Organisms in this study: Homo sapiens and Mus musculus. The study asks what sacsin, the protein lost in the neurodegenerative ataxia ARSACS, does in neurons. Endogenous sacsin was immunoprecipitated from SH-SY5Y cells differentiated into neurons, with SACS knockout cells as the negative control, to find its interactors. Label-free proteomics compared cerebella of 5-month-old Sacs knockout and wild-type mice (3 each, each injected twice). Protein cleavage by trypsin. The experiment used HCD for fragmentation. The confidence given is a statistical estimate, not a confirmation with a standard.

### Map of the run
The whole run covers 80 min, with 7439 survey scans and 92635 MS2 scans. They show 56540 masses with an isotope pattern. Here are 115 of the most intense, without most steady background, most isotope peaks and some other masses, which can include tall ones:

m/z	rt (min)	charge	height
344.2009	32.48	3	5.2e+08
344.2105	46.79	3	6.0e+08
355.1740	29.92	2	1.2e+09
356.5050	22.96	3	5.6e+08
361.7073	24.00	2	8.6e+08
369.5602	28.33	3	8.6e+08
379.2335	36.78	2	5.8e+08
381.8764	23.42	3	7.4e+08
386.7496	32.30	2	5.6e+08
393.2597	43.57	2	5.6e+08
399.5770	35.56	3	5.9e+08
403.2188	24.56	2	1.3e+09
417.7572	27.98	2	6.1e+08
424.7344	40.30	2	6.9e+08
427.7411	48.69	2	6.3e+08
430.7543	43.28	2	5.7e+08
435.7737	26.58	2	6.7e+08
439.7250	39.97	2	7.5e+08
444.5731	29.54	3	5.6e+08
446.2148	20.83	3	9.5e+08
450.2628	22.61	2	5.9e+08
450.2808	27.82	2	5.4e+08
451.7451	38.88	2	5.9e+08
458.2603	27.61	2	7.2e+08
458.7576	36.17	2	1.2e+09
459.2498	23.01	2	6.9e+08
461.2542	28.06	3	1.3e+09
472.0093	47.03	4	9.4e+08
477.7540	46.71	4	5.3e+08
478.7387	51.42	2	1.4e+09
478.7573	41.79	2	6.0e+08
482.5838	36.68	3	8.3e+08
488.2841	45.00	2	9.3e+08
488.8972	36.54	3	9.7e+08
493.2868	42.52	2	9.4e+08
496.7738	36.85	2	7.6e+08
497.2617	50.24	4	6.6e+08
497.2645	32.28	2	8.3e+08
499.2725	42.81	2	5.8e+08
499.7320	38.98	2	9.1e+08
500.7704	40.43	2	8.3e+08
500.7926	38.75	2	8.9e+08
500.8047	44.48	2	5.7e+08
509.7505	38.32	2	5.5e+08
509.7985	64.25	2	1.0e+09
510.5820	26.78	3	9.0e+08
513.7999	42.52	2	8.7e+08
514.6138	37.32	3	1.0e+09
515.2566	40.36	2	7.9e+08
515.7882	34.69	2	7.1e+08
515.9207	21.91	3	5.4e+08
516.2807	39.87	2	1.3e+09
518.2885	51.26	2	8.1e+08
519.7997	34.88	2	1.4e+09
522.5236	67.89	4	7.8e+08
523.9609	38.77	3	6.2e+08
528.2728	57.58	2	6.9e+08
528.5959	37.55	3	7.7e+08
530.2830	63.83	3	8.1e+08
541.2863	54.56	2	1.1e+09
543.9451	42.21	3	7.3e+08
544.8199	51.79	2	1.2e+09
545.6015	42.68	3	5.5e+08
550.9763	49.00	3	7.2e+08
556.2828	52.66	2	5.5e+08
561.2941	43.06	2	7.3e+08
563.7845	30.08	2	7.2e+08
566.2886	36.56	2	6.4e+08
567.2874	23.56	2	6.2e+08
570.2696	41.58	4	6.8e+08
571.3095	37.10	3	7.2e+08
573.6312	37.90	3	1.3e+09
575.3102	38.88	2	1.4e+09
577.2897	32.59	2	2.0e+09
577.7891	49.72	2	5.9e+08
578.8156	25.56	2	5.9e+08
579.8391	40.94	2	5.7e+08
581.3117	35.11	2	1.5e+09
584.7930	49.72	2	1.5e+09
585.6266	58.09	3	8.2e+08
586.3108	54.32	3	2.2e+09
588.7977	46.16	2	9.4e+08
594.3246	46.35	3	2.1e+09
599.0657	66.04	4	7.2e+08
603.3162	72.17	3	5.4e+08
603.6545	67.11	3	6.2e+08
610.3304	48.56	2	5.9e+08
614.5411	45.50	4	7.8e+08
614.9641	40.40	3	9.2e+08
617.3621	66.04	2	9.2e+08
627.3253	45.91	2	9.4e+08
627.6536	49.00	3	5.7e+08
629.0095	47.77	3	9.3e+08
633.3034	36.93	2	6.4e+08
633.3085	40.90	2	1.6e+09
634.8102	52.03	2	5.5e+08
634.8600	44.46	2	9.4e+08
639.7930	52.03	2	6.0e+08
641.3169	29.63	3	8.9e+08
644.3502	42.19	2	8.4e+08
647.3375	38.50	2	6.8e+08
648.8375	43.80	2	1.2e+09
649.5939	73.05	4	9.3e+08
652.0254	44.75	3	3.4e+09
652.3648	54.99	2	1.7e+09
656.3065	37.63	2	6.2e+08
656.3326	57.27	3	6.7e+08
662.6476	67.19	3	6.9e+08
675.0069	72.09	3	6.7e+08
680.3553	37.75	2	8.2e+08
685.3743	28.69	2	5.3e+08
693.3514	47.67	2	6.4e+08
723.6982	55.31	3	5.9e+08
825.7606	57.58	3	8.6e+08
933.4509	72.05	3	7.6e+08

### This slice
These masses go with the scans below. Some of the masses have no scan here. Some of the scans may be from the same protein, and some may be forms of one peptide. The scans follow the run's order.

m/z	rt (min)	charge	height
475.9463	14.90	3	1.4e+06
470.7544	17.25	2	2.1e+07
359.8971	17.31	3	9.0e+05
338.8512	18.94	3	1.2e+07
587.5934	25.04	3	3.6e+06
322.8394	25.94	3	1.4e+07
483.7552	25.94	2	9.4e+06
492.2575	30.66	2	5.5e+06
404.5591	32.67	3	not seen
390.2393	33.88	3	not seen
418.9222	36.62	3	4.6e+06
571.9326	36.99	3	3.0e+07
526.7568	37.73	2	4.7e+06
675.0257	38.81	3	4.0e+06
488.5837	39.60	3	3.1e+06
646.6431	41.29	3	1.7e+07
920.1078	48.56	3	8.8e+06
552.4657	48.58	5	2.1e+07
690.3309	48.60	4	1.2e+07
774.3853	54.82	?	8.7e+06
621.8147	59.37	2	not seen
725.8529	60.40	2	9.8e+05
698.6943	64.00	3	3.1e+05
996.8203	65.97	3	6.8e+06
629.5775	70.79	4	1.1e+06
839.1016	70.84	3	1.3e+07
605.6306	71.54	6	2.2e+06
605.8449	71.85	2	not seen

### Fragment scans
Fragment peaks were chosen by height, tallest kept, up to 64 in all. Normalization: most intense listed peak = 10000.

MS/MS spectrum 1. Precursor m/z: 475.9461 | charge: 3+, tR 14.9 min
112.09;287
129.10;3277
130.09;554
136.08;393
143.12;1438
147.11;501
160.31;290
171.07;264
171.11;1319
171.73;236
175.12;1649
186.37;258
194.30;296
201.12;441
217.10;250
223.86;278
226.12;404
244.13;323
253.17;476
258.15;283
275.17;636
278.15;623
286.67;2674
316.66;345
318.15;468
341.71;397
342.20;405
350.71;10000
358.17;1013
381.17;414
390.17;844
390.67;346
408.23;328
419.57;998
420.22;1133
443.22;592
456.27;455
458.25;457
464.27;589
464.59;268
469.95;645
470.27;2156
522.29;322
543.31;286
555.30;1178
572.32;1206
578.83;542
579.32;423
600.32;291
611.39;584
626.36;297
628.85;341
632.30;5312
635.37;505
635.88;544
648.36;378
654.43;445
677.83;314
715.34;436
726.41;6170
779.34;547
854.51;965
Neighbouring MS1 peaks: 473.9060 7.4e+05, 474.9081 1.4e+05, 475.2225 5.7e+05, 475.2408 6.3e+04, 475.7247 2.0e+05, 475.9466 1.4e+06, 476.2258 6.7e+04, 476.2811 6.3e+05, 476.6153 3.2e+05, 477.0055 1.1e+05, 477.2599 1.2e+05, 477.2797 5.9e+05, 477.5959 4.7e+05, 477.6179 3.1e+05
ID: IRLVEDKPGSRR, 0.99
Protein: Serine/arginine-rich splicing factor 4 (Srsf4, Q8VE97)
Peak labels:
immonium R-NH3: 112.09
y(1): 175.12
DK internal: 244.13
b(2)-NH3: 253.17
y(5)-NH3++: 278.15
y(5)++: 286.67
y(6)-H2O++: 341.71
y(6)-NH3++: 342.20
y(6)++: 350.71
y(7)++: 408.23
y(4)-NH3: 458.25
prec-H2O+++: 469.95
prec-NH3+++: 470.27
y(9)++: 522.29
y(5)-NH3: 555.30
y(5): 572.32
y(10)++: 578.83
b(5): 611.39
b(11)++: 626.36
y(11)-NH3++: 648.36
b(6): 726.41
b(7): 854.51

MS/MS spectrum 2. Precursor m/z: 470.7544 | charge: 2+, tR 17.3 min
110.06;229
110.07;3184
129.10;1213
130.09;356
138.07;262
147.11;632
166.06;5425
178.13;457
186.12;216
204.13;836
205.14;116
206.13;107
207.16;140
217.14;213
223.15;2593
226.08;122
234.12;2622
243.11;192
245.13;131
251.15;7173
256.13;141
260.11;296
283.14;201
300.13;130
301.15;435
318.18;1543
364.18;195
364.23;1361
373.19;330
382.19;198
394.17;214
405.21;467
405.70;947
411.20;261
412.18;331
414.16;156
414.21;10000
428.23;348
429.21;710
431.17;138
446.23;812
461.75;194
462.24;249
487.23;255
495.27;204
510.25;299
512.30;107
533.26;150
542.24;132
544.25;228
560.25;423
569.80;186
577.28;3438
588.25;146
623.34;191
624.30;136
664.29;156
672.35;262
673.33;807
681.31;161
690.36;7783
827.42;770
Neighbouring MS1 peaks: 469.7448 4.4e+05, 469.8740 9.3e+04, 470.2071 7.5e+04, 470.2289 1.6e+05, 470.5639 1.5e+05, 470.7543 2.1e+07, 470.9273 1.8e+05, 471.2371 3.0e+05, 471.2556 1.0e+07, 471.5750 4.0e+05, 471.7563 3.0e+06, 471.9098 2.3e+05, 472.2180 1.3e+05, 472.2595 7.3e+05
ID: IHLMQNGK, 0.99
Protein: Synaptotagmin-1 (Syt1, P46096) (or a close relative)
Peak labels:
immonium H: 110.07
y(1)-H2O: 129.10
y(1)-NH3: 130.09
y(1): 147.11
y(2)-H2O: 186.12
y(2): 204.13
LM-CO internal: 217.14
a(2): 223.15
QN internal: 243.11
LM internal: 245.13
b(2): 251.15
MQ internal: 260.11
QNG internal: 300.13
y(3)-NH3: 301.15
y(3): 318.18
b(3): 364.23
LMQ internal: 373.19
HLM internal: 382.19
y(7)-NH3++: 405.70
y(7)++: 414.21
y(4)-H2O: 428.23
y(4)-NH3: 429.21
MQNG internal: 431.17
y(4): 446.23
prec-H2O++: 461.75
prec-NH3++: 462.24
LMQN internal: 487.23
b(4): 495.27
HLMQ internal: 510.25
y(5)-NH3: 560.25
y(5): 577.28
b(5): 623.34
y(6)-NH3: 673.33
y(6): 690.36
y(7): 827.42

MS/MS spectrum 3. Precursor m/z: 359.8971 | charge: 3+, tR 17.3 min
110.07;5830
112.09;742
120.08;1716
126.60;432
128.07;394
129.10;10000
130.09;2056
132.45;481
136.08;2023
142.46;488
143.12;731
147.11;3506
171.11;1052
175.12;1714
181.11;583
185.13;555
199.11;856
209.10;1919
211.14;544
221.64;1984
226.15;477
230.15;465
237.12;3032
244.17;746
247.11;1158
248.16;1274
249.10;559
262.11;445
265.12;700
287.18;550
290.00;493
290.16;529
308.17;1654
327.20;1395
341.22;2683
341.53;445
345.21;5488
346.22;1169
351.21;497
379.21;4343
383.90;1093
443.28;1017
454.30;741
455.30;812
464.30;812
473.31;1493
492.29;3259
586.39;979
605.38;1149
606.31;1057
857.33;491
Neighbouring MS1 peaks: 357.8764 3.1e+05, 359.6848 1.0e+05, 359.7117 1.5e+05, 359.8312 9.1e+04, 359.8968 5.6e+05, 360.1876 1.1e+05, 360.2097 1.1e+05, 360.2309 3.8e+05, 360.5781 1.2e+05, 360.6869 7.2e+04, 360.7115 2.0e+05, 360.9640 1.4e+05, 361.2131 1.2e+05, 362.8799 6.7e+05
ID: HAVALLKPTK, 0.99
Protein: Ubiquinone biosynthesis monooxygenase COQ6, mitochondrial (Coq6, Q8R1S0)
Peak labels:
immonium H: 110.07
y(1)-H2O: 129.10
y(1)-NH3: 130.09
AV-CO internal: 143.12
y(1): 147.11
AV internal: 171.11
a(2): 181.11
AL internal: 185.13
PT internal: 199.11
b(2): 209.10
KP internal: 226.15
y(2)-H2O: 230.15
y(2): 248.16
b(3)-H2O: 290.16
b(3): 308.17
y(3)-H2O: 327.20
y(3): 345.21
b(4): 379.21
y(4)-H2O: 455.30
a(5): 464.30
y(4): 473.31
b(5): 492.29
y(5): 586.39
b(6): 605.38

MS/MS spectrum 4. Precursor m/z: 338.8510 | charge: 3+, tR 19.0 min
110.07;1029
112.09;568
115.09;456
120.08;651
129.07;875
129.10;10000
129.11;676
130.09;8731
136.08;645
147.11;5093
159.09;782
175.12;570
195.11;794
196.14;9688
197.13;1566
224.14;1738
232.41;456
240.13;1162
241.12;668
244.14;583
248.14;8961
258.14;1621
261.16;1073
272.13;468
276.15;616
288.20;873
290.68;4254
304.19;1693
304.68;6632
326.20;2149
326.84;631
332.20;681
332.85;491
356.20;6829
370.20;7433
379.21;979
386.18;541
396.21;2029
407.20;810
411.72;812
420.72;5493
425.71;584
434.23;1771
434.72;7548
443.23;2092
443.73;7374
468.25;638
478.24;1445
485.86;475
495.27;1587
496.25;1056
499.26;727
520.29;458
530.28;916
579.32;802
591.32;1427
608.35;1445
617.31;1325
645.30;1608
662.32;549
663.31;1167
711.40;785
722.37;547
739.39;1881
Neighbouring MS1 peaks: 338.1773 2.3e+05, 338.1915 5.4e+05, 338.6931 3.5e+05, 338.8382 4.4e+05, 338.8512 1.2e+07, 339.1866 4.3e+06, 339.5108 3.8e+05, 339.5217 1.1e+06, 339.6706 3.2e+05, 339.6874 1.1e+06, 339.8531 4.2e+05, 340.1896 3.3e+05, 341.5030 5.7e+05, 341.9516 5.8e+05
ID: QID(-h2o)RIMEK, 0.65 / something unlisted, 0.35
Protein: Synaptosomal-associated protein 25 (Snap25, P60879), if the peptide is right
Peak labels:
immonium R-NH3: 112.09
y(1)-H2O: 129.10
immonium R: 129.11
y(1)-NH3: 130.09
y(1): 147.11
b(2)-H2O: 224.14
b(4)++: 248.14
y(2)-H2O: 258.14
y(2): 276.15
b(5)++: 304.68
prec-H2O+++: 332.85
b(6)++: 370.20
y(3): 407.20
b(7)-H2O++: 425.71
b(7)++: 434.72
b(4)-NH3: 478.24
b(4): 495.27
RIME internal: 530.28
b(5)-NH3: 591.32
b(5): 608.35
a(6): 711.40
b(6)-NH3: 722.37
b(6): 739.39

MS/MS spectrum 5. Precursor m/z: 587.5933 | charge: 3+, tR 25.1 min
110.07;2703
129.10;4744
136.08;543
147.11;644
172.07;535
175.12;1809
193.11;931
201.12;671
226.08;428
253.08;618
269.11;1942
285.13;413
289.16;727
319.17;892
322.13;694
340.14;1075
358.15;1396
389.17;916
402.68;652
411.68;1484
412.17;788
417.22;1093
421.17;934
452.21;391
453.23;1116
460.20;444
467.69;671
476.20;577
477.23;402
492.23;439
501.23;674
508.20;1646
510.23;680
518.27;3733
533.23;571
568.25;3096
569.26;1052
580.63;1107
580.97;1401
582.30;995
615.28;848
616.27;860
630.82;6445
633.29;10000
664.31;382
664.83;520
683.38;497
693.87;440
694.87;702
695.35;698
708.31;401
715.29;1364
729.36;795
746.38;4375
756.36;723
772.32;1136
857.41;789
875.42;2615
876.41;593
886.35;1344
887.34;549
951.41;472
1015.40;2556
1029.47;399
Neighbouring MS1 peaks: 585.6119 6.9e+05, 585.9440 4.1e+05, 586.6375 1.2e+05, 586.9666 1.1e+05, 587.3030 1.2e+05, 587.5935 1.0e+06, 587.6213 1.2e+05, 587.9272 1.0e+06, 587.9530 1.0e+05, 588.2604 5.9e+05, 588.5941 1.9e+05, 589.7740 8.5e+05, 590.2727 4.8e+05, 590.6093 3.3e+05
ID: HMALDM(ox)GNEIDTQNR, 0.99
Protein: Synaptosomal-associated protein 25 (Snap25, P60879)
Peak labels:
immonium H: 110.07
GN internal: 172.07
y(1): 175.12
b(2): 269.11
y(2): 289.16
b(3)-H2O: 322.13
b(3): 340.14
b(6)++: 358.15
y(3): 417.22
b(4): 453.23
b(9)++: 508.20
y(4): 518.27
b(5): 568.25
y(5)-H2O: 615.28
y(5)-NH3: 616.27
y(5): 633.29
b(7)-CH4SO: 708.31
b(6): 715.29
y(6)-NH3: 729.36
y(6): 746.38
b(7): 772.32
y(7)-H2O: 857.41
y(7): 875.42
b(8): 886.35
b(9): 1015.40
y(9)-NH3: 1029.47

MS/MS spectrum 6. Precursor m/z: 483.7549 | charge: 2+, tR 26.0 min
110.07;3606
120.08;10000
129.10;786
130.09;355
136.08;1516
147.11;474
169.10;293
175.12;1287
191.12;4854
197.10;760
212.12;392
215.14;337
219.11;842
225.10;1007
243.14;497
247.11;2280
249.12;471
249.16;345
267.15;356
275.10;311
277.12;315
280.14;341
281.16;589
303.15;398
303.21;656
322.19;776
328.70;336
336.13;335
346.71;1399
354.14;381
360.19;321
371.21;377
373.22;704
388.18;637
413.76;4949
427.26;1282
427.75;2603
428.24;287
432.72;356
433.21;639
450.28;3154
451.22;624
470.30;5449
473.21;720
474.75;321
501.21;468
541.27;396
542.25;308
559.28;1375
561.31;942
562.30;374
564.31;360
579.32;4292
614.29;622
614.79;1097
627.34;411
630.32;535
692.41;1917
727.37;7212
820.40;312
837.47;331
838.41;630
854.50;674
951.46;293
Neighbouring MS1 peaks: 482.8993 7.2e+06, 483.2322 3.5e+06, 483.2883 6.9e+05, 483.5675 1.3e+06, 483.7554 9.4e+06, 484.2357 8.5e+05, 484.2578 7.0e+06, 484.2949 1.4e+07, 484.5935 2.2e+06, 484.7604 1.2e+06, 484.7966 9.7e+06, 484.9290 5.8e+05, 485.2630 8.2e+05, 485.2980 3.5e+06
ID: (pyro)-EYLEFRK, 0.85 / something unlisted, 0.15
Protein: Protein NipSnap homolog 1 (Nipsnap1, O55125)
Peak labels:
immonium F: 120.08
y(1)-H2O: 129.10
y(1)-NH3: 130.09
immonium Y: 136.08
y(1): 147.11
a(2): 247.11
b(2): 275.10
y(4)-H2O++: 281.16
y(2): 303.21
y(5)++: 346.71
a(3): 360.19
b(3): 388.18
y(6)++: 428.24
y(3): 450.28
prec-H2O++: 474.75
y(4)-H2O: 561.31
y(4)-NH3: 562.30
y(4): 579.32
y(5): 692.41
b(6): 820.40
y(6)-H2O: 837.47

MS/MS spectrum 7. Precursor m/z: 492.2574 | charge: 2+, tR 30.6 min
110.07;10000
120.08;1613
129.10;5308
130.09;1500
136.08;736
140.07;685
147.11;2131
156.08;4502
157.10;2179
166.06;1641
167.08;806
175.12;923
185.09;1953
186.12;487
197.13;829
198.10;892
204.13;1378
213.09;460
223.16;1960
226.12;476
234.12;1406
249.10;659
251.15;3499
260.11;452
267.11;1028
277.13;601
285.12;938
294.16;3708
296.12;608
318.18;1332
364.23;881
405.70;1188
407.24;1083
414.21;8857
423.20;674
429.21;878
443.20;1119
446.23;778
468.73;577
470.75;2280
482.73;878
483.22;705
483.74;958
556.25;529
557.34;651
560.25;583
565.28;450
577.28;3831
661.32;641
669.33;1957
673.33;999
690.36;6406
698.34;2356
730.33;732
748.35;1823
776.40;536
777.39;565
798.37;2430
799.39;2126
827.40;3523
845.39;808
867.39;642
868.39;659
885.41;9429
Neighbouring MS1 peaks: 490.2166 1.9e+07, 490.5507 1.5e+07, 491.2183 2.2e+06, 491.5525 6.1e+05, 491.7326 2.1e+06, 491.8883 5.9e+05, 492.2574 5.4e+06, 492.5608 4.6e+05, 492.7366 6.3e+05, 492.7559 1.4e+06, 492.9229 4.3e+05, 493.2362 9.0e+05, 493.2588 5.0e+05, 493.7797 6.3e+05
Against scan 2, this peptide measures about 43.01 Da heavier. Shared peaks include scan 2's y(1), y(2), y(3), y(4), y(5), y(6) and y(7)++. Moved by the same mass: scan 2's b(2) to 294.16, b(3) to 407.24.
ID: (carb)-IHLMQNGK, 0.90
Protein: Synaptotagmin-1 (Syt1, P46096) (or a close relative)
Peak labels:
immonium H: 110.07
a(1): 129.10
y(1)-NH3: 130.09
y(1): 147.11
b(1): 157.10
y(2)-H2O: 186.12
y(2): 204.13
HL-CO internal: 223.16
HL internal: 251.15
MQ internal: 260.11
b(2): 294.16
y(3): 318.18
y(7)-NH3++: 405.70
b(3): 407.24
y(7)++: 414.21
y(4)-NH3: 429.21
y(4): 446.23
prec-NH3++: 483.74
y(5)-NH3: 560.25
y(5): 577.28
y(6): 690.36

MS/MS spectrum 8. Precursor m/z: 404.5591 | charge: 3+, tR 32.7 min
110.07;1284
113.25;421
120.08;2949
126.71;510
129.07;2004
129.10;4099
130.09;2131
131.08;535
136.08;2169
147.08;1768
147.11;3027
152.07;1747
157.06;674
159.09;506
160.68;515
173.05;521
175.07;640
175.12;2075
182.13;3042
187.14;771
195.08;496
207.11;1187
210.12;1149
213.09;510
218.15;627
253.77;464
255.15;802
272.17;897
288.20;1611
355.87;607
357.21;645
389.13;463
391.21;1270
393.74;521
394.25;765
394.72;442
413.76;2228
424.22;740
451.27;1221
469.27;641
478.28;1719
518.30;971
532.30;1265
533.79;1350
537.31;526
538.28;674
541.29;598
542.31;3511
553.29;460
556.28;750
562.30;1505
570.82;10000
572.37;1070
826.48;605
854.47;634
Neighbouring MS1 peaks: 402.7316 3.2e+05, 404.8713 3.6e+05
ID: AGQELRVWPR, 0.99
Protein: Nicotinate phosphoribosyltransferase (Naprt, Q8CC86)
Peak labels:
b(2): 129.07
immonium W: 159.09
y(1): 175.12
y(2): 272.17
y(5)++: 357.21
y(6)++: 413.76
y(7)-H2O++: 469.27
y(7)++: 478.28
y(8)-NH3++: 533.79
y(8)++: 542.31
y(9)-NH3++: 562.30
y(9)++: 570.82

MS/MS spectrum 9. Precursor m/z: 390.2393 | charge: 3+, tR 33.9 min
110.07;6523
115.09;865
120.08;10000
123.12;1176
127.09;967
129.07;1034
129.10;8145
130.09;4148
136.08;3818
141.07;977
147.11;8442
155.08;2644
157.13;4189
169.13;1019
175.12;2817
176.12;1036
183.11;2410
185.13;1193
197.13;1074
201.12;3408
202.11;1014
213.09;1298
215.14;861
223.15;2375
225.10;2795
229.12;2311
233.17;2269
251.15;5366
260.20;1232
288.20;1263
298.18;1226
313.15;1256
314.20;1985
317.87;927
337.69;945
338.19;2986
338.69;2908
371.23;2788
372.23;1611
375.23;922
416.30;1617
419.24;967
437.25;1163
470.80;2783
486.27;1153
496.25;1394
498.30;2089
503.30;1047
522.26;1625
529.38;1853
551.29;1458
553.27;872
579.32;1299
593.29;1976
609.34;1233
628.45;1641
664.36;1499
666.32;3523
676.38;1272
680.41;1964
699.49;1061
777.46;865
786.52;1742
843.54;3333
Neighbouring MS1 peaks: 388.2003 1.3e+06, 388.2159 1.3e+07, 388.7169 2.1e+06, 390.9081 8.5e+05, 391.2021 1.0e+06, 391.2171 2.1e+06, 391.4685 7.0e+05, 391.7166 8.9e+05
ID: LDPGSAVLLRK, 0.98
Protein: Regulating synaptic membrane exocytosis 1 (Rims1, F6VBV0)
Peak labels:
y(1)-H2O: 129.10
y(1)-NH3: 130.09
y(1): 147.11
a(2): 201.12
b(2): 229.12
PGSA internal: 313.15
y(9)+++: 314.20
y(3): 416.30
y(9)++: 470.80
b(10)-NH3++: 503.30
y(4): 529.38
y(5): 628.45
y(6): 699.49
y(7): 786.52
y(8): 843.54

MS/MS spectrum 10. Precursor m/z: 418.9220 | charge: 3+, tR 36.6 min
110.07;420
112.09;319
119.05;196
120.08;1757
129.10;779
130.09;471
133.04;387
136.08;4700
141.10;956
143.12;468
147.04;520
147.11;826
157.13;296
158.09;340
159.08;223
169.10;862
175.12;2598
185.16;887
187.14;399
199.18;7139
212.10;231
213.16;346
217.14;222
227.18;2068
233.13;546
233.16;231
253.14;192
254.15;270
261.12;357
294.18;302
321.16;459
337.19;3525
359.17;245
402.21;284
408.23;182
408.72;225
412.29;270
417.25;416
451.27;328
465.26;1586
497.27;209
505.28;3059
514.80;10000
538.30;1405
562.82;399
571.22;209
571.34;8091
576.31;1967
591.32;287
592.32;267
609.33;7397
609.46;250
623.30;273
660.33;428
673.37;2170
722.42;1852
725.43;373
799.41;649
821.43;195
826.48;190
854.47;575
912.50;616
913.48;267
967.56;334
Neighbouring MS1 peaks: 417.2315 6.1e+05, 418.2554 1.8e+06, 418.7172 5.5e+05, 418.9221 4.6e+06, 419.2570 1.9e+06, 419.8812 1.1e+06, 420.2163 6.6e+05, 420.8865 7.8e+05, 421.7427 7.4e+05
ID: ILVLRNELER, 0.99
Protein: UV radiation resistance-associated protein (Uvrag, Q8K245)
Peak labels:
immonium R-NH3: 112.09
y(1)-NH3: 158.09
y(1): 175.12
LV-CO internal: 185.16
a(2): 199.18
LV internal: 213.16
b(2): 227.18
y(6)++: 408.72
y(3): 417.25
y(7)++: 465.26
y(8)++: 514.80
y(9)-NH3++: 562.82
y(9)++: 571.34
y(5): 660.33
y(6)-NH3: 799.41
y(7)-NH3: 912.50

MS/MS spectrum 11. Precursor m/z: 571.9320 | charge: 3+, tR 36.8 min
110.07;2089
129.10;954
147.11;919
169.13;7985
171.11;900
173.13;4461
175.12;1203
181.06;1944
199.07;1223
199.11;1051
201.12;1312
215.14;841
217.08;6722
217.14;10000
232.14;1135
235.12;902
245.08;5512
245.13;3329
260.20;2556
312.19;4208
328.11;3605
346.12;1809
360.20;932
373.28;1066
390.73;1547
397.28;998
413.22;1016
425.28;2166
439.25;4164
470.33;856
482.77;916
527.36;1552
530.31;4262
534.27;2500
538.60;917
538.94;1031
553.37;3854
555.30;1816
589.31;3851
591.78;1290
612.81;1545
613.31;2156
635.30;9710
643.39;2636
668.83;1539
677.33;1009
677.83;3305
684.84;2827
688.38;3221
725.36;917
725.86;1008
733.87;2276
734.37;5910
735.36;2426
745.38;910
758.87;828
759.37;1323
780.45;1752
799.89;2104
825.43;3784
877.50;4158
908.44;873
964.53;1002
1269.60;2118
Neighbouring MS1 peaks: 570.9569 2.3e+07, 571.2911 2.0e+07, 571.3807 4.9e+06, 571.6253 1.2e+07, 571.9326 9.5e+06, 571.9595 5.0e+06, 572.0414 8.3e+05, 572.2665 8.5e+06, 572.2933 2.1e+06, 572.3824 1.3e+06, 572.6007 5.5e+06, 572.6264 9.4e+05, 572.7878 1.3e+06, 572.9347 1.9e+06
ID: DETVSDCSPHIANIGR, 0.99
Protein: F-actin-capping protein subunit beta (Capzb, P47757)
Peak labels:
immonium H: 110.07
IG internal: 171.11
TV-CO internal: 173.13
y(1): 175.12
TV internal: 201.12
a(2): 217.08
y(2): 232.14
PH internal: 235.12
b(2): 245.08
b(3)-H2O: 328.11
b(3): 346.12
y(7)++: 390.73
y(8)++: 439.25
y(9)++: 482.77
y(5): 530.31
y(10)++: 534.27
y(11)++: 591.78
y(12)++: 635.30
y(6): 643.39
y(13)++: 684.84
y(14)++: 735.36
y(7): 780.45
y(8): 877.50
y(9): 964.53
y(12): 1269.60

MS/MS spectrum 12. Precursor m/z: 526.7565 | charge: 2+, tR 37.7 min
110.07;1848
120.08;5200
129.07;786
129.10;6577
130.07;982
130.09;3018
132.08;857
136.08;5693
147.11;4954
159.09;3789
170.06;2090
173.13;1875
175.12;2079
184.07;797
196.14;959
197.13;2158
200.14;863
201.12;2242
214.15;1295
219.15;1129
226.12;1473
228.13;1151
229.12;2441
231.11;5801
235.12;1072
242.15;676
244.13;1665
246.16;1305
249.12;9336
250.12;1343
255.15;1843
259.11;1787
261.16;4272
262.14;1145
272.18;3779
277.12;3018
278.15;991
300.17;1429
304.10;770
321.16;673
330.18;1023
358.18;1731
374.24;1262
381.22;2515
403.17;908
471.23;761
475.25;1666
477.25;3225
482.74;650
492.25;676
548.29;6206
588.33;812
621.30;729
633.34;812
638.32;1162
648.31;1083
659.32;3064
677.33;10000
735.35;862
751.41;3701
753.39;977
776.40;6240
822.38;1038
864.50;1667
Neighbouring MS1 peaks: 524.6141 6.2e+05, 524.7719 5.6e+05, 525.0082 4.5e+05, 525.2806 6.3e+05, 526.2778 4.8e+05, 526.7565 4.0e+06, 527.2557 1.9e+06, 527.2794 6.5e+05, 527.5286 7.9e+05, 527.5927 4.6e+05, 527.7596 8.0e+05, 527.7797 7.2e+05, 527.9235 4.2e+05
ID: EFVEACLNK, 0.99
Protein: Serine/threonine-protein kinase 24 (Stk24, Q99KH8) (or a close relative)
Peak labels:
immonium F: 120.08
y(1)-H2O: 129.10
y(1)-NH3: 130.09
y(1): 147.11
VE-CO internal: 201.12
LN internal: 228.13
VE internal: 229.12
y(2)-NH3: 244.13
a(2): 249.12
b(2)-H2O: 259.11
y(2): 261.16
b(2): 277.12
EAC internal: 304.10
b(3)-H2O: 358.18
y(3): 374.24
VEAC internal: 403.17
y(4): 477.25
y(5): 548.29
y(6)-H2O: 659.32
y(6): 677.33
y(7): 776.40

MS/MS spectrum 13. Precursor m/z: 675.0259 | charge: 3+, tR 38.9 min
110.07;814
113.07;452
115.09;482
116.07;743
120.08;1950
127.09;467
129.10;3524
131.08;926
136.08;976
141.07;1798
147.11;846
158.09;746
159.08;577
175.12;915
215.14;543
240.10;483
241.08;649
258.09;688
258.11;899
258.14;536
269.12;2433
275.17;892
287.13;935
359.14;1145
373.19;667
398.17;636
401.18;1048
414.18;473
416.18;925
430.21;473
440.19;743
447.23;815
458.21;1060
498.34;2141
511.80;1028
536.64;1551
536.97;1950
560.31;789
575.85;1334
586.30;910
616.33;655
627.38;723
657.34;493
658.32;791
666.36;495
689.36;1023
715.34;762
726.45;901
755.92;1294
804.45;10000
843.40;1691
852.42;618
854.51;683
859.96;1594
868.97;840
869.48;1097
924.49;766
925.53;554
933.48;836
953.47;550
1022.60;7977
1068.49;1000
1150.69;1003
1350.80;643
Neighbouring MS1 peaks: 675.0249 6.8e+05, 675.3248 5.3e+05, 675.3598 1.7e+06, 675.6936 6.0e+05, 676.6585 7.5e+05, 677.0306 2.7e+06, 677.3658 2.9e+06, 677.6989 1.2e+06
ID: GTQEPC(cam)TVKPAQVEPLLR, 0.99
Protein: Nicotinate phosphoribosyltransferase (Naprt, Q8CC86)
Peak labels:
a(2): 131.08
b(2)-H2O: 141.07
y(1)-NH3: 158.09
b(2): 159.08
y(1): 175.12
QE-H2O internal: 240.10
PC(cam) internal: 258.09
QE internal: 258.11
b(3)-H2O: 269.12
b(3): 287.13
PC(cam)T internal: 359.14
b(4)-H2O: 398.17
b(4): 416.18
PC(cam)TV internal: 458.21
y(4): 498.34
y(9)++: 511.80
y(10)++: 575.85
PC(cam)TVK internal: 586.30
y(5): 627.38
y(6): 726.45
y(13)++: 755.92
y(14)++: 804.45
y(7): 854.51
y(15)-H2O++: 859.96
y(15)++: 868.97
y(16)-NH3++: 924.49
y(8): 925.53
y(9): 1022.60
y(10): 1150.69
y(12): 1350.80

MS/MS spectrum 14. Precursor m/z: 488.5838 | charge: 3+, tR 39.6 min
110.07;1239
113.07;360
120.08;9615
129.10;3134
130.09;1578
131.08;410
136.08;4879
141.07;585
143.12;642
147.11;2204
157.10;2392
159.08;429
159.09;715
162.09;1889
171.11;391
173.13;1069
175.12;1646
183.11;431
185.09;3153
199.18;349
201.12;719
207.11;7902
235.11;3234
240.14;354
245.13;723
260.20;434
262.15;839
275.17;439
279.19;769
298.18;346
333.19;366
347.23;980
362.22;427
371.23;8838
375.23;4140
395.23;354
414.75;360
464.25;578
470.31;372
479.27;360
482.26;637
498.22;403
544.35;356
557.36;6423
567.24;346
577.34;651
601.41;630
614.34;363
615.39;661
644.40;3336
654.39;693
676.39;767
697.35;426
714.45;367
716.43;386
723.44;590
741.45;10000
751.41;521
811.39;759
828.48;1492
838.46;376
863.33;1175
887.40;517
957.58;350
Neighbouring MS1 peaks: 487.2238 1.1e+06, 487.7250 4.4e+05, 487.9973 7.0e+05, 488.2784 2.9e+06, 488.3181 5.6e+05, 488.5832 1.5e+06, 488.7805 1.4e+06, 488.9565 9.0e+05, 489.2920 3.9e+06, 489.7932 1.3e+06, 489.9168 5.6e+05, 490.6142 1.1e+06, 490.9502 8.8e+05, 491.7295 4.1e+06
ID: (pyro)-EKEESYDLILSR, 0.50 / something unlisted, 0.50
Protein: Glutathione S-transferase A4 (Gsta4, P24472), if the peptide is right
Peak labels:
immonium Y: 136.08
y(1): 175.12
b(3)++: 185.09
b(2): 240.14
y(2)-NH3: 245.13
y(2): 262.15
y(3): 375.23
y(4)-H2O: 470.31
b(4): 498.22
b(5)-H2O: 567.24
y(5): 601.41
y(6): 716.43
b(7): 863.33

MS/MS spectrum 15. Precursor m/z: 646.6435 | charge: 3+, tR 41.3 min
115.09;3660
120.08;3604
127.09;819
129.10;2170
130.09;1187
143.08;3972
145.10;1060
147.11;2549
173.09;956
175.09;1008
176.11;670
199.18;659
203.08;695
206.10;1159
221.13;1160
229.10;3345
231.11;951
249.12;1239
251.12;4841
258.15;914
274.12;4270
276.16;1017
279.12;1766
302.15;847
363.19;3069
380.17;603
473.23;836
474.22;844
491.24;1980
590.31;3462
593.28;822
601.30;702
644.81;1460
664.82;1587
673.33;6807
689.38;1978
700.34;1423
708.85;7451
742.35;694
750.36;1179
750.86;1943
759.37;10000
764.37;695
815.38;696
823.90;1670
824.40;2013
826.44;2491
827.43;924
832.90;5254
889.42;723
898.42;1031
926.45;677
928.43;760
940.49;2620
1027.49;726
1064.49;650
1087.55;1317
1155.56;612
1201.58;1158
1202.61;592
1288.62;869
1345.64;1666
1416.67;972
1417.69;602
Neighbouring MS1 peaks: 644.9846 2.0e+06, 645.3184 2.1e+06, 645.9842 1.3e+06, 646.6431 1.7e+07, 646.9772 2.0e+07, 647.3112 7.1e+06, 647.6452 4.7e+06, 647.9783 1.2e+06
ID: AAMFTAGSNFNHVVQSEK, 0.99
Protein: Protein-S-isoprenylcysteine O-methyltransferase (Icmt, Q9EQK7)
Peak labels:
a(2): 115.09
immonium F: 120.08
y(1)-H2O: 129.10
y(1)-NH3: 130.09
b(2): 143.08
y(1): 147.11
y(3)-H2O++: 173.09
AM-CO internal: 175.09
AM internal: 203.08
FT-CO internal: 221.13
FT-H2O internal: 231.11
FT internal: 249.12
MF-CO internal: 251.12
y(2)-H2O: 258.15
b(3): 274.12
y(2): 276.16
MF internal: 279.12
y(3): 363.19
MFT internal: 380.17
y(4)-H2O: 473.23
y(4)-NH3: 474.22
y(4): 491.24
y(5): 590.31
y(10)++: 601.30
y(11)++: 644.81
y(12)-NH3++: 664.82
y(12)++: 673.33
y(6): 689.38
y(13)-NH3++: 700.34
y(13)++: 708.85
y(14)-H2O++: 750.36
y(14)-NH3++: 750.86
y(14)++: 759.37
y(15)-H2O++: 823.90
y(15)-H2O++ iso1: 824.40
y(7): 826.44
y(15)++: 832.90
y(16)-H2O++: 889.42
y(16)++: 898.42
y(8): 940.49
y(9): 1087.55
y(11): 1288.62
y(12): 1345.64

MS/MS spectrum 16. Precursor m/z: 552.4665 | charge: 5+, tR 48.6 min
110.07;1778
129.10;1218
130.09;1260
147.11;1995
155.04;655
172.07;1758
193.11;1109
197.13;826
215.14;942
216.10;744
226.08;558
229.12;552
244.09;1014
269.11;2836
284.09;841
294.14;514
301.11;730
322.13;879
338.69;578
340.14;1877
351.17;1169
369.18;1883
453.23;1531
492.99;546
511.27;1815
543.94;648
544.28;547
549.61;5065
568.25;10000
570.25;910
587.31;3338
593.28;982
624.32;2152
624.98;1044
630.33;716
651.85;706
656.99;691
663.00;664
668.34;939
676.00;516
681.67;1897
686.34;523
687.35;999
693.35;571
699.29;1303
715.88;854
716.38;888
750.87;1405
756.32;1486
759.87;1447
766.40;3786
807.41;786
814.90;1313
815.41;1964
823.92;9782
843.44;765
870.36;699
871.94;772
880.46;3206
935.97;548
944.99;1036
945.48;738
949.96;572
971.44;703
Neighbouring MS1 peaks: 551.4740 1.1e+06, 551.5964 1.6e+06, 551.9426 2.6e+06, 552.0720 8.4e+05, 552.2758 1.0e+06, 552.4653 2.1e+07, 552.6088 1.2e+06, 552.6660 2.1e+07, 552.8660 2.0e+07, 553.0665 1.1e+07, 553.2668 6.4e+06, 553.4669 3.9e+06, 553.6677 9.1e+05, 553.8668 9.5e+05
Relative to scan 5, the neutral mass is about 997.54 Da heavier. Recurring here: that scan's b(2), b(3), b(4) and b(5).
ID: HMALDMGNEIDTQNRQIDRIMEK, 0.99
Protein: Synaptosomal-associated protein 25 (Snap25, P60879)
Peak labels:
immonium H: 110.07
y(1)-H2O: 129.10
y(1)-NH3: 130.09
y(1): 147.11
GN internal: 172.07
NE-CO internal: 216.10
NE-H2O internal: 226.08
LD internal: 229.12
NE internal: 244.09
b(2): 269.11
GNE internal: 301.11
b(3)-H2O: 322.13
y(5)++: 338.69
b(3): 340.14
b(4): 453.23
y(12)+++: 511.27
y(13)+++: 549.61
b(5): 568.25
y(14)+++: 587.31
y(15)+++: 630.33
y(10)++: 651.85
y(16)+++: 668.34
y(17)+++: 687.35
b(6): 699.29
y(11)++: 715.88
y(11)++ iso1: 716.38
b(7): 756.32
y(12)++: 766.40
y(13)-H2O++: 814.90
y(13)-NH3++: 815.41
y(13)++: 823.92
b(8): 870.36
y(14)-NH3++: 871.94
y(14)++: 880.46
y(15)-H2O++: 935.97
y(15)++: 944.99

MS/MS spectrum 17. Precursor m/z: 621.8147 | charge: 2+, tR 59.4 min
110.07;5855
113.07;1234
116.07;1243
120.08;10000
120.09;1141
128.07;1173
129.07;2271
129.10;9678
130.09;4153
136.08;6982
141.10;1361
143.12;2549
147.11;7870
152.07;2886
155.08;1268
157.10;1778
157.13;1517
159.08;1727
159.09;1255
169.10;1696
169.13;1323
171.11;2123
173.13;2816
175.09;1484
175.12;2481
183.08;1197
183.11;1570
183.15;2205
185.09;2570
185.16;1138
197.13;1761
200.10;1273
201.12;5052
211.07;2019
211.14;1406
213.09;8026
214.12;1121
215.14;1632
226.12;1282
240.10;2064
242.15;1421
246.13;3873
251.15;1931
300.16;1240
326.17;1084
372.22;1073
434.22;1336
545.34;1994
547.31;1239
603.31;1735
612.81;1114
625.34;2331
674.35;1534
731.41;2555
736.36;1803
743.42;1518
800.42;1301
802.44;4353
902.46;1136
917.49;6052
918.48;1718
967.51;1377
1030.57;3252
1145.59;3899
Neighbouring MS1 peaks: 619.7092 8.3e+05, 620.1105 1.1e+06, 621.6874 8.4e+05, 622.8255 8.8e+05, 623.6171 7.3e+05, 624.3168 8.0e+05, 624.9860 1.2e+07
ID: no confident match

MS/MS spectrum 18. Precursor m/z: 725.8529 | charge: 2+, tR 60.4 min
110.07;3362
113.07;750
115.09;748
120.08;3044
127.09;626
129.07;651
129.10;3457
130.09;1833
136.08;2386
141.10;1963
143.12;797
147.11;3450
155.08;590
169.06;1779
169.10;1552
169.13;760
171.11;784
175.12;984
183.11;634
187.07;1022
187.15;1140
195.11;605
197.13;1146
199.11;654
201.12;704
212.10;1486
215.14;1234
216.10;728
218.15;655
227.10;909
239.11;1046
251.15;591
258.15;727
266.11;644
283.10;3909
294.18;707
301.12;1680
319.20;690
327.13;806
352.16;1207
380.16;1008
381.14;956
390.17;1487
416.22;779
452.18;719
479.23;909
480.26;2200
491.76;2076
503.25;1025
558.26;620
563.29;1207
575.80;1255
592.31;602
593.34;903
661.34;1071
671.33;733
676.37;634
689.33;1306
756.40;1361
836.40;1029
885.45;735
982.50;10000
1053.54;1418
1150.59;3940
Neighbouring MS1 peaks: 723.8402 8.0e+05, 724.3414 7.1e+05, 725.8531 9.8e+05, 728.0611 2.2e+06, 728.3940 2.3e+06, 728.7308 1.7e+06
ID: EGNPAPEYIWFK, 0.99
Protein: Junctional adhesion molecule B (Jam2, Q9JI59)
Peak labels:
immonium F: 120.08
y(1)-H2O: 129.10
y(1)-NH3: 130.09
immonium Y: 136.08
PA-CO internal: 141.10
y(1): 147.11
b(2)-H2O: 169.06
PA internal: 169.10
b(2): 187.07
PE-CO internal: 199.11
NP internal: 212.10
PE internal: 227.10
b(3)-H2O: 283.10
y(2): 294.18
b(3): 301.12
b(4)-H2O: 380.16
b(4)-NH3: 381.14
PEY internal: 390.17
b(5)-NH3: 452.18
y(3): 480.26
y(7)++: 491.76
PEYI internal: 503.25
PAPEY internal: 558.26
y(9)++: 575.80
y(4): 593.34
y(11)++: 661.34
PEYIW internal: 689.33
y(5): 756.40
y(6): 885.45
y(7): 982.50
y(8): 1053.54
y(9): 1150.59

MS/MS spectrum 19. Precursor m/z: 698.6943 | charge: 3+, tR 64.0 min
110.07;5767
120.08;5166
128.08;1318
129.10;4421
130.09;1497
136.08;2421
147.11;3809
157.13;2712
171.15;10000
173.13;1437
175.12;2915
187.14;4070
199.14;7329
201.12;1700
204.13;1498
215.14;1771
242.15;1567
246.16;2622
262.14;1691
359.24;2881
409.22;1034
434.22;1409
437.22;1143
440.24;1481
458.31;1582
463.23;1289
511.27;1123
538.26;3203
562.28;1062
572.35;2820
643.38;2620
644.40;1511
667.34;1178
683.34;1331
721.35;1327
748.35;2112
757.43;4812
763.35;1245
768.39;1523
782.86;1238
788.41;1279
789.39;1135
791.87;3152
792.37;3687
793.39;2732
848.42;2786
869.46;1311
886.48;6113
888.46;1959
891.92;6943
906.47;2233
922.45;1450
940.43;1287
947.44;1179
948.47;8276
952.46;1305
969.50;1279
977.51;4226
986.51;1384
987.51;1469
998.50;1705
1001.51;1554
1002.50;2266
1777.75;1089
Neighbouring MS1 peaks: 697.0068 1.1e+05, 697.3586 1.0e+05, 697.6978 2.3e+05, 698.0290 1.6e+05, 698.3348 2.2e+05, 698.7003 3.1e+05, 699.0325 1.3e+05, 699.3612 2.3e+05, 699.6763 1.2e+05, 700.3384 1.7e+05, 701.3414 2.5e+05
ID: VVLSLSTQADRLFDDATDK, 0.90
Protein: Brefeldin A-inhibited guanine nucleotide-exchange protein 3 (Arfgef3, Q3UGY8)
Peak labels:
immonium F: 120.08
y(1)-H2O: 129.10
y(1)-NH3: 130.09
y(1): 147.11
a(2): 171.15
b(2): 199.14
y(2): 262.14
y(4): 434.22
y(13)++: 748.35
y(14)-H2O++: 782.86
y(14)++: 791.87
y(14)++ iso1: 792.37
y(15)++: 848.42
y(16)++: 891.92
y(17)++: 948.47

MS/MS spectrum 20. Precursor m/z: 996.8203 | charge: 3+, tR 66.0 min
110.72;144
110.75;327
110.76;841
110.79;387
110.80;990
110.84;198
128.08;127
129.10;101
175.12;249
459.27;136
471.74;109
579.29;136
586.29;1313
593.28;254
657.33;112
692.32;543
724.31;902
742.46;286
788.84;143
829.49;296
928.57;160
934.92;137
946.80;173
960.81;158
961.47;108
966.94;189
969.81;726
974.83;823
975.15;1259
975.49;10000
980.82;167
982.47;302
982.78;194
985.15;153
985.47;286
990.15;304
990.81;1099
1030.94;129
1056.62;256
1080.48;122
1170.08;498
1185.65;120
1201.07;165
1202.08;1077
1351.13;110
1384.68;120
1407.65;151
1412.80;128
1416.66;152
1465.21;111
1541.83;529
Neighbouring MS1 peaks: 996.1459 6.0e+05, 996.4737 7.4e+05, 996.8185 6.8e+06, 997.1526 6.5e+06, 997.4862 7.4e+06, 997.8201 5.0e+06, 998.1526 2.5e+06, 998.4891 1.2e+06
ID: RVTNDARENEM(ox)DENLEQVSGIIGNLR, 0.99
Protein: Synaptosomal-associated protein 25 (Snap25, P60879)
Peak labels:
y(1): 175.12
y(4): 459.27
b(8)++: 471.74
b(5): 586.29
b(10)++: 593.28
b(6): 657.33
b(12)++: 724.31
y(7): 742.46
b(13)++: 788.84
y(8): 829.49
y(9): 928.57
prec-CH4SO+++: 975.49
prec-H2O+++: 990.81
b(17)++: 1030.94
y(10): 1056.62
b(18)++: 1080.48
y(21)-CH4SO++: 1170.08
y(11): 1185.65
y(21)++: 1202.08
b(24)++: 1351.13
y(25)-CH4SO++: 1384.68
b(25)++: 1407.65
y(13): 1412.80
y(25)++: 1416.66
y(14): 1541.83

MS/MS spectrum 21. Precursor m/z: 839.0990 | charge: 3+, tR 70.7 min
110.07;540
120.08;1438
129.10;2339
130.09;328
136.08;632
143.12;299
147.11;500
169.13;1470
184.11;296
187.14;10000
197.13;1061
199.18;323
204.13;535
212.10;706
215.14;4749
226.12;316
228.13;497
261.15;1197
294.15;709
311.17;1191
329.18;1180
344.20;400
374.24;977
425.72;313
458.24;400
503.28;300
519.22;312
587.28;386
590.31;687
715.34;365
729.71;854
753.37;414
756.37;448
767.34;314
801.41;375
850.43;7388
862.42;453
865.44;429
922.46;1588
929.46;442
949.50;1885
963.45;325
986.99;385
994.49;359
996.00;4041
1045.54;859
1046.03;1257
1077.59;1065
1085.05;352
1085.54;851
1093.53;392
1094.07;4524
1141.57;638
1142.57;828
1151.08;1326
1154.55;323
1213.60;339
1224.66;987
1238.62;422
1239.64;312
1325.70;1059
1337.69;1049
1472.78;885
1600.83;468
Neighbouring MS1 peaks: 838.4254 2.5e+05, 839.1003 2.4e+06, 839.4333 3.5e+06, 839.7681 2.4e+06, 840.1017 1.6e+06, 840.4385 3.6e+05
ID: TLNPVFNEQFTFKVPYSELGGK, 0.99
Protein: Synaptotagmin-1 (Syt1, P46096)
Peak labels:
immonium F: 120.08
y(1)-H2O: 129.10
y(1)-NH3: 130.09
immonium Y: 136.08
y(1): 147.11
NP-CO internal: 184.11
a(2): 187.14
b(2)-H2O: 197.13
y(2): 204.13
NP internal: 212.10
b(2): 215.14
LN internal: 228.13
y(3): 261.15
b(3)-H2O: 311.17
b(3): 329.18
PVF internal: 344.20
y(4): 374.24
y(8)++: 425.72
NPVF internal: 458.24
y(5): 503.28
PVFNE internal: 587.28
y(6): 590.31
PVFNEQ internal: 715.34
y(19)+++: 729.71
y(7): 753.37
y(8): 850.43
y(15)++: 865.44
y(16)++: 922.46
y(9): 949.50
y(17)-H2O++: 986.99
y(17)++: 996.00
y(18)++: 1045.54
y(10): 1077.59
y(19)-H2O++: 1085.05
y(19)-NH3++: 1085.54
y(19)++: 1094.07
y(20)-NH3++: 1142.57
y(20)++: 1151.08
y(11): 1224.66
y(12): 1325.70
y(13): 1472.78
y(14): 1600.83

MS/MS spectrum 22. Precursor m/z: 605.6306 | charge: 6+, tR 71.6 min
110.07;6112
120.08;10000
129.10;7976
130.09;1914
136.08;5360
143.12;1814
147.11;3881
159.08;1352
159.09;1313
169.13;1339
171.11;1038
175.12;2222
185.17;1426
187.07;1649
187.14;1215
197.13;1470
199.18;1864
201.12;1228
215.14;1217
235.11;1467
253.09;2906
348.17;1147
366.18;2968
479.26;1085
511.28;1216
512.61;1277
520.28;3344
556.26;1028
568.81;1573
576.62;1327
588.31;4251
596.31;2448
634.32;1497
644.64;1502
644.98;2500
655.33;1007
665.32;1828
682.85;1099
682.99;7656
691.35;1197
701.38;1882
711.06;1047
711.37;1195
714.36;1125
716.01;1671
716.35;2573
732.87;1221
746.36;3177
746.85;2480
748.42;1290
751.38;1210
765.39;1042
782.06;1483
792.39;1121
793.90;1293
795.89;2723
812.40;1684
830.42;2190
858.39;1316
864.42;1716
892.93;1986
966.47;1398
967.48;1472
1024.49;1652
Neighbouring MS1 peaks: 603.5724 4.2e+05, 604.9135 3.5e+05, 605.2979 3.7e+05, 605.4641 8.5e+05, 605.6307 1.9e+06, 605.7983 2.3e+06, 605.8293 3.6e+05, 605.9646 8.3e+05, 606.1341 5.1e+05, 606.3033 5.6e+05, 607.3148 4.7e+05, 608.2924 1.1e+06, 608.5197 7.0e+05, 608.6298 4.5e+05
ID: HDIIGEFKVPMNTVDFGHVTEEWRDLQSAEK selected as M+1, 0.98
Protein: Synaptotagmin-1 (Syt1, P46096)
Peak labels:
immonium H: 110.07
immonium F: 120.08
y(1)-H2O: 129.10
y(1)-NH3: 130.09
IG-CO internal: 143.12
y(1): 147.11
SA internal: 159.08
immonium W: 159.09
VP-CO internal: 169.13
IG internal: 171.11
GE internal: 187.07
VP internal: 197.13
TV internal: 201.12
b(2): 253.09
b(3)-H2O: 348.17
b(3): 366.18
b(4): 479.26
b(9)-H2O++: 511.28
b(9)++: 520.28
b(10)++: 568.81
y(14)+++: 576.62
b(11)++: 634.32
y(16)+++: 644.64
y(16)+++ iso1: 644.98
b(6): 665.32
y(17)+++: 682.99
b(12)++: 691.35
y(18)+++: 716.01
y(18)+++ iso1: 716.35
b(13)-H2O++: 732.87
y(12)++: 746.36
y(13)++: 795.89
b(7): 812.40
y(14)++: 864.42
y(15)++: 892.93
y(16)++: 966.47

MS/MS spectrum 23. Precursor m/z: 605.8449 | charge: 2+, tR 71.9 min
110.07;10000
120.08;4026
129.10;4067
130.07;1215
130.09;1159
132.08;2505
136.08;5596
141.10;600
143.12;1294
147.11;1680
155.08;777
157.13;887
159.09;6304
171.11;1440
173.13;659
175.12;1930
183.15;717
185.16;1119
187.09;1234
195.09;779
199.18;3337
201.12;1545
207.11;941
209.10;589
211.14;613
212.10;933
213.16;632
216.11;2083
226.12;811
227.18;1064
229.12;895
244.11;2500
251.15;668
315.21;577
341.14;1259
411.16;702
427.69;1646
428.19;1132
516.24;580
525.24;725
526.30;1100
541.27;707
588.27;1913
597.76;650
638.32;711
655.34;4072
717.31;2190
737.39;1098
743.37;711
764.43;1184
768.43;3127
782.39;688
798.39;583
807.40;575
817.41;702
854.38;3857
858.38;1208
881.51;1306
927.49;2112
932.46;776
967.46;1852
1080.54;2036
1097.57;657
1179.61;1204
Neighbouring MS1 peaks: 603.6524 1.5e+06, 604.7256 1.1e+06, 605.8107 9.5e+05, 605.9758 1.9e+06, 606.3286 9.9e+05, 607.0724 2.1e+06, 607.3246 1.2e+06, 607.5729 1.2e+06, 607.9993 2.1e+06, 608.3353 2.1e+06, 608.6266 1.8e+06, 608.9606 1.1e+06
ID: unknown

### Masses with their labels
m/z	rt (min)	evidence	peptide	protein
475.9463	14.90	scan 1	IRLVEDKPGSRR	Srsf4
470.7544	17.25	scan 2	IHLMQNGK	Syt1 (or a close relative)
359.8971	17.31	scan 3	HAVALLKPTK	Coq6
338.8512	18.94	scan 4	QID(-h2o)RIMEK (uncertain)	Snap25, if the peptide is right
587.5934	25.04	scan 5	HMALDM(ox)GNEIDTQNR	Snap25
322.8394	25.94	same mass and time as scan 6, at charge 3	(pyro)-EYLEFRK	Nipsnap1
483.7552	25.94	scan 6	(pyro)-EYLEFRK	Nipsnap1
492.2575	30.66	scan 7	(carb)-IHLMQNGK	Syt1 (or a close relative)
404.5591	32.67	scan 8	AGQELRVWPR	Naprt
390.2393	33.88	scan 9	LDPGSAVLLRK	Rims1
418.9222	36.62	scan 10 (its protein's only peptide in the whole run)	ILVLRNELER	Uvrag (rests on one peptide)
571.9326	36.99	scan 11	DETVSDCSPHIANIGR	Capzb
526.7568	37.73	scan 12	EFVEACLNK	Stk24 (or a close relative)
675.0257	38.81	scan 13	GTQEPC(cam)TVKPAQVEPLLR	Naprt
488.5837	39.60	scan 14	(pyro)-EKEESYDLILSR (uncertain)	Gsta4, if the peptide is right
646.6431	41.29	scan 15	AAMFTAGSNFNHVVQSEK	Icmt
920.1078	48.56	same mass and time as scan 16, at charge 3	HMALDMGNEIDTQNRQIDRIMEK	Snap25
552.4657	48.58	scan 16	HMALDMGNEIDTQNRQIDRIMEK	Snap25
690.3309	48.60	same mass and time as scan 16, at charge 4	HMALDMGNEIDTQNRQIDRIMEK	Snap25
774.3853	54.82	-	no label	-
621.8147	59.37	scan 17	no label	-
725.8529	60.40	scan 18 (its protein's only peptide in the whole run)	EGNPAPEYIWFK	Jam2 (rests on one peptide)
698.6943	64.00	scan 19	VVLSLSTQADRLFDDATDK	Arfgef3
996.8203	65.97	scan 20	RVTNDARENEM(ox)DENLEQVSGIIGNLR	Snap25
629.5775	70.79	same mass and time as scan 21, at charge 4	TLNPVFNEQFTFKVPYSELGGK	Syt1
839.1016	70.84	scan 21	TLNPVFNEQFTFKVPYSELGGK	Syt1
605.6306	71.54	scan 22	HDIIGEFKVPMNTVDFGHVTEEWRDLQSAEK selected as M+1	Syt1
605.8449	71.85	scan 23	no label	-

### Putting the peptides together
- Scans 2, 7, 21 and 22: 3 peptides of Synaptotagmin-1 (Syt1, P46096). These scans cover residues 201-222, 237-267 and 314-321 of its 421 residues. 1 of the peptides could also come from a close relative.
- Scans 5, 16 and 20: 3 peptides of Synaptosomal-associated protein 25 (Snap25, P60879). These scans cover residues 136-184 of its 206 residues. Scan 4 may belong here too.
- Scans 8 and 13: 2 peptides of Nicotinate phosphoribosyltransferase (Naprt, Q8CC86). These scans cover residues 448-475 of its 538 residues.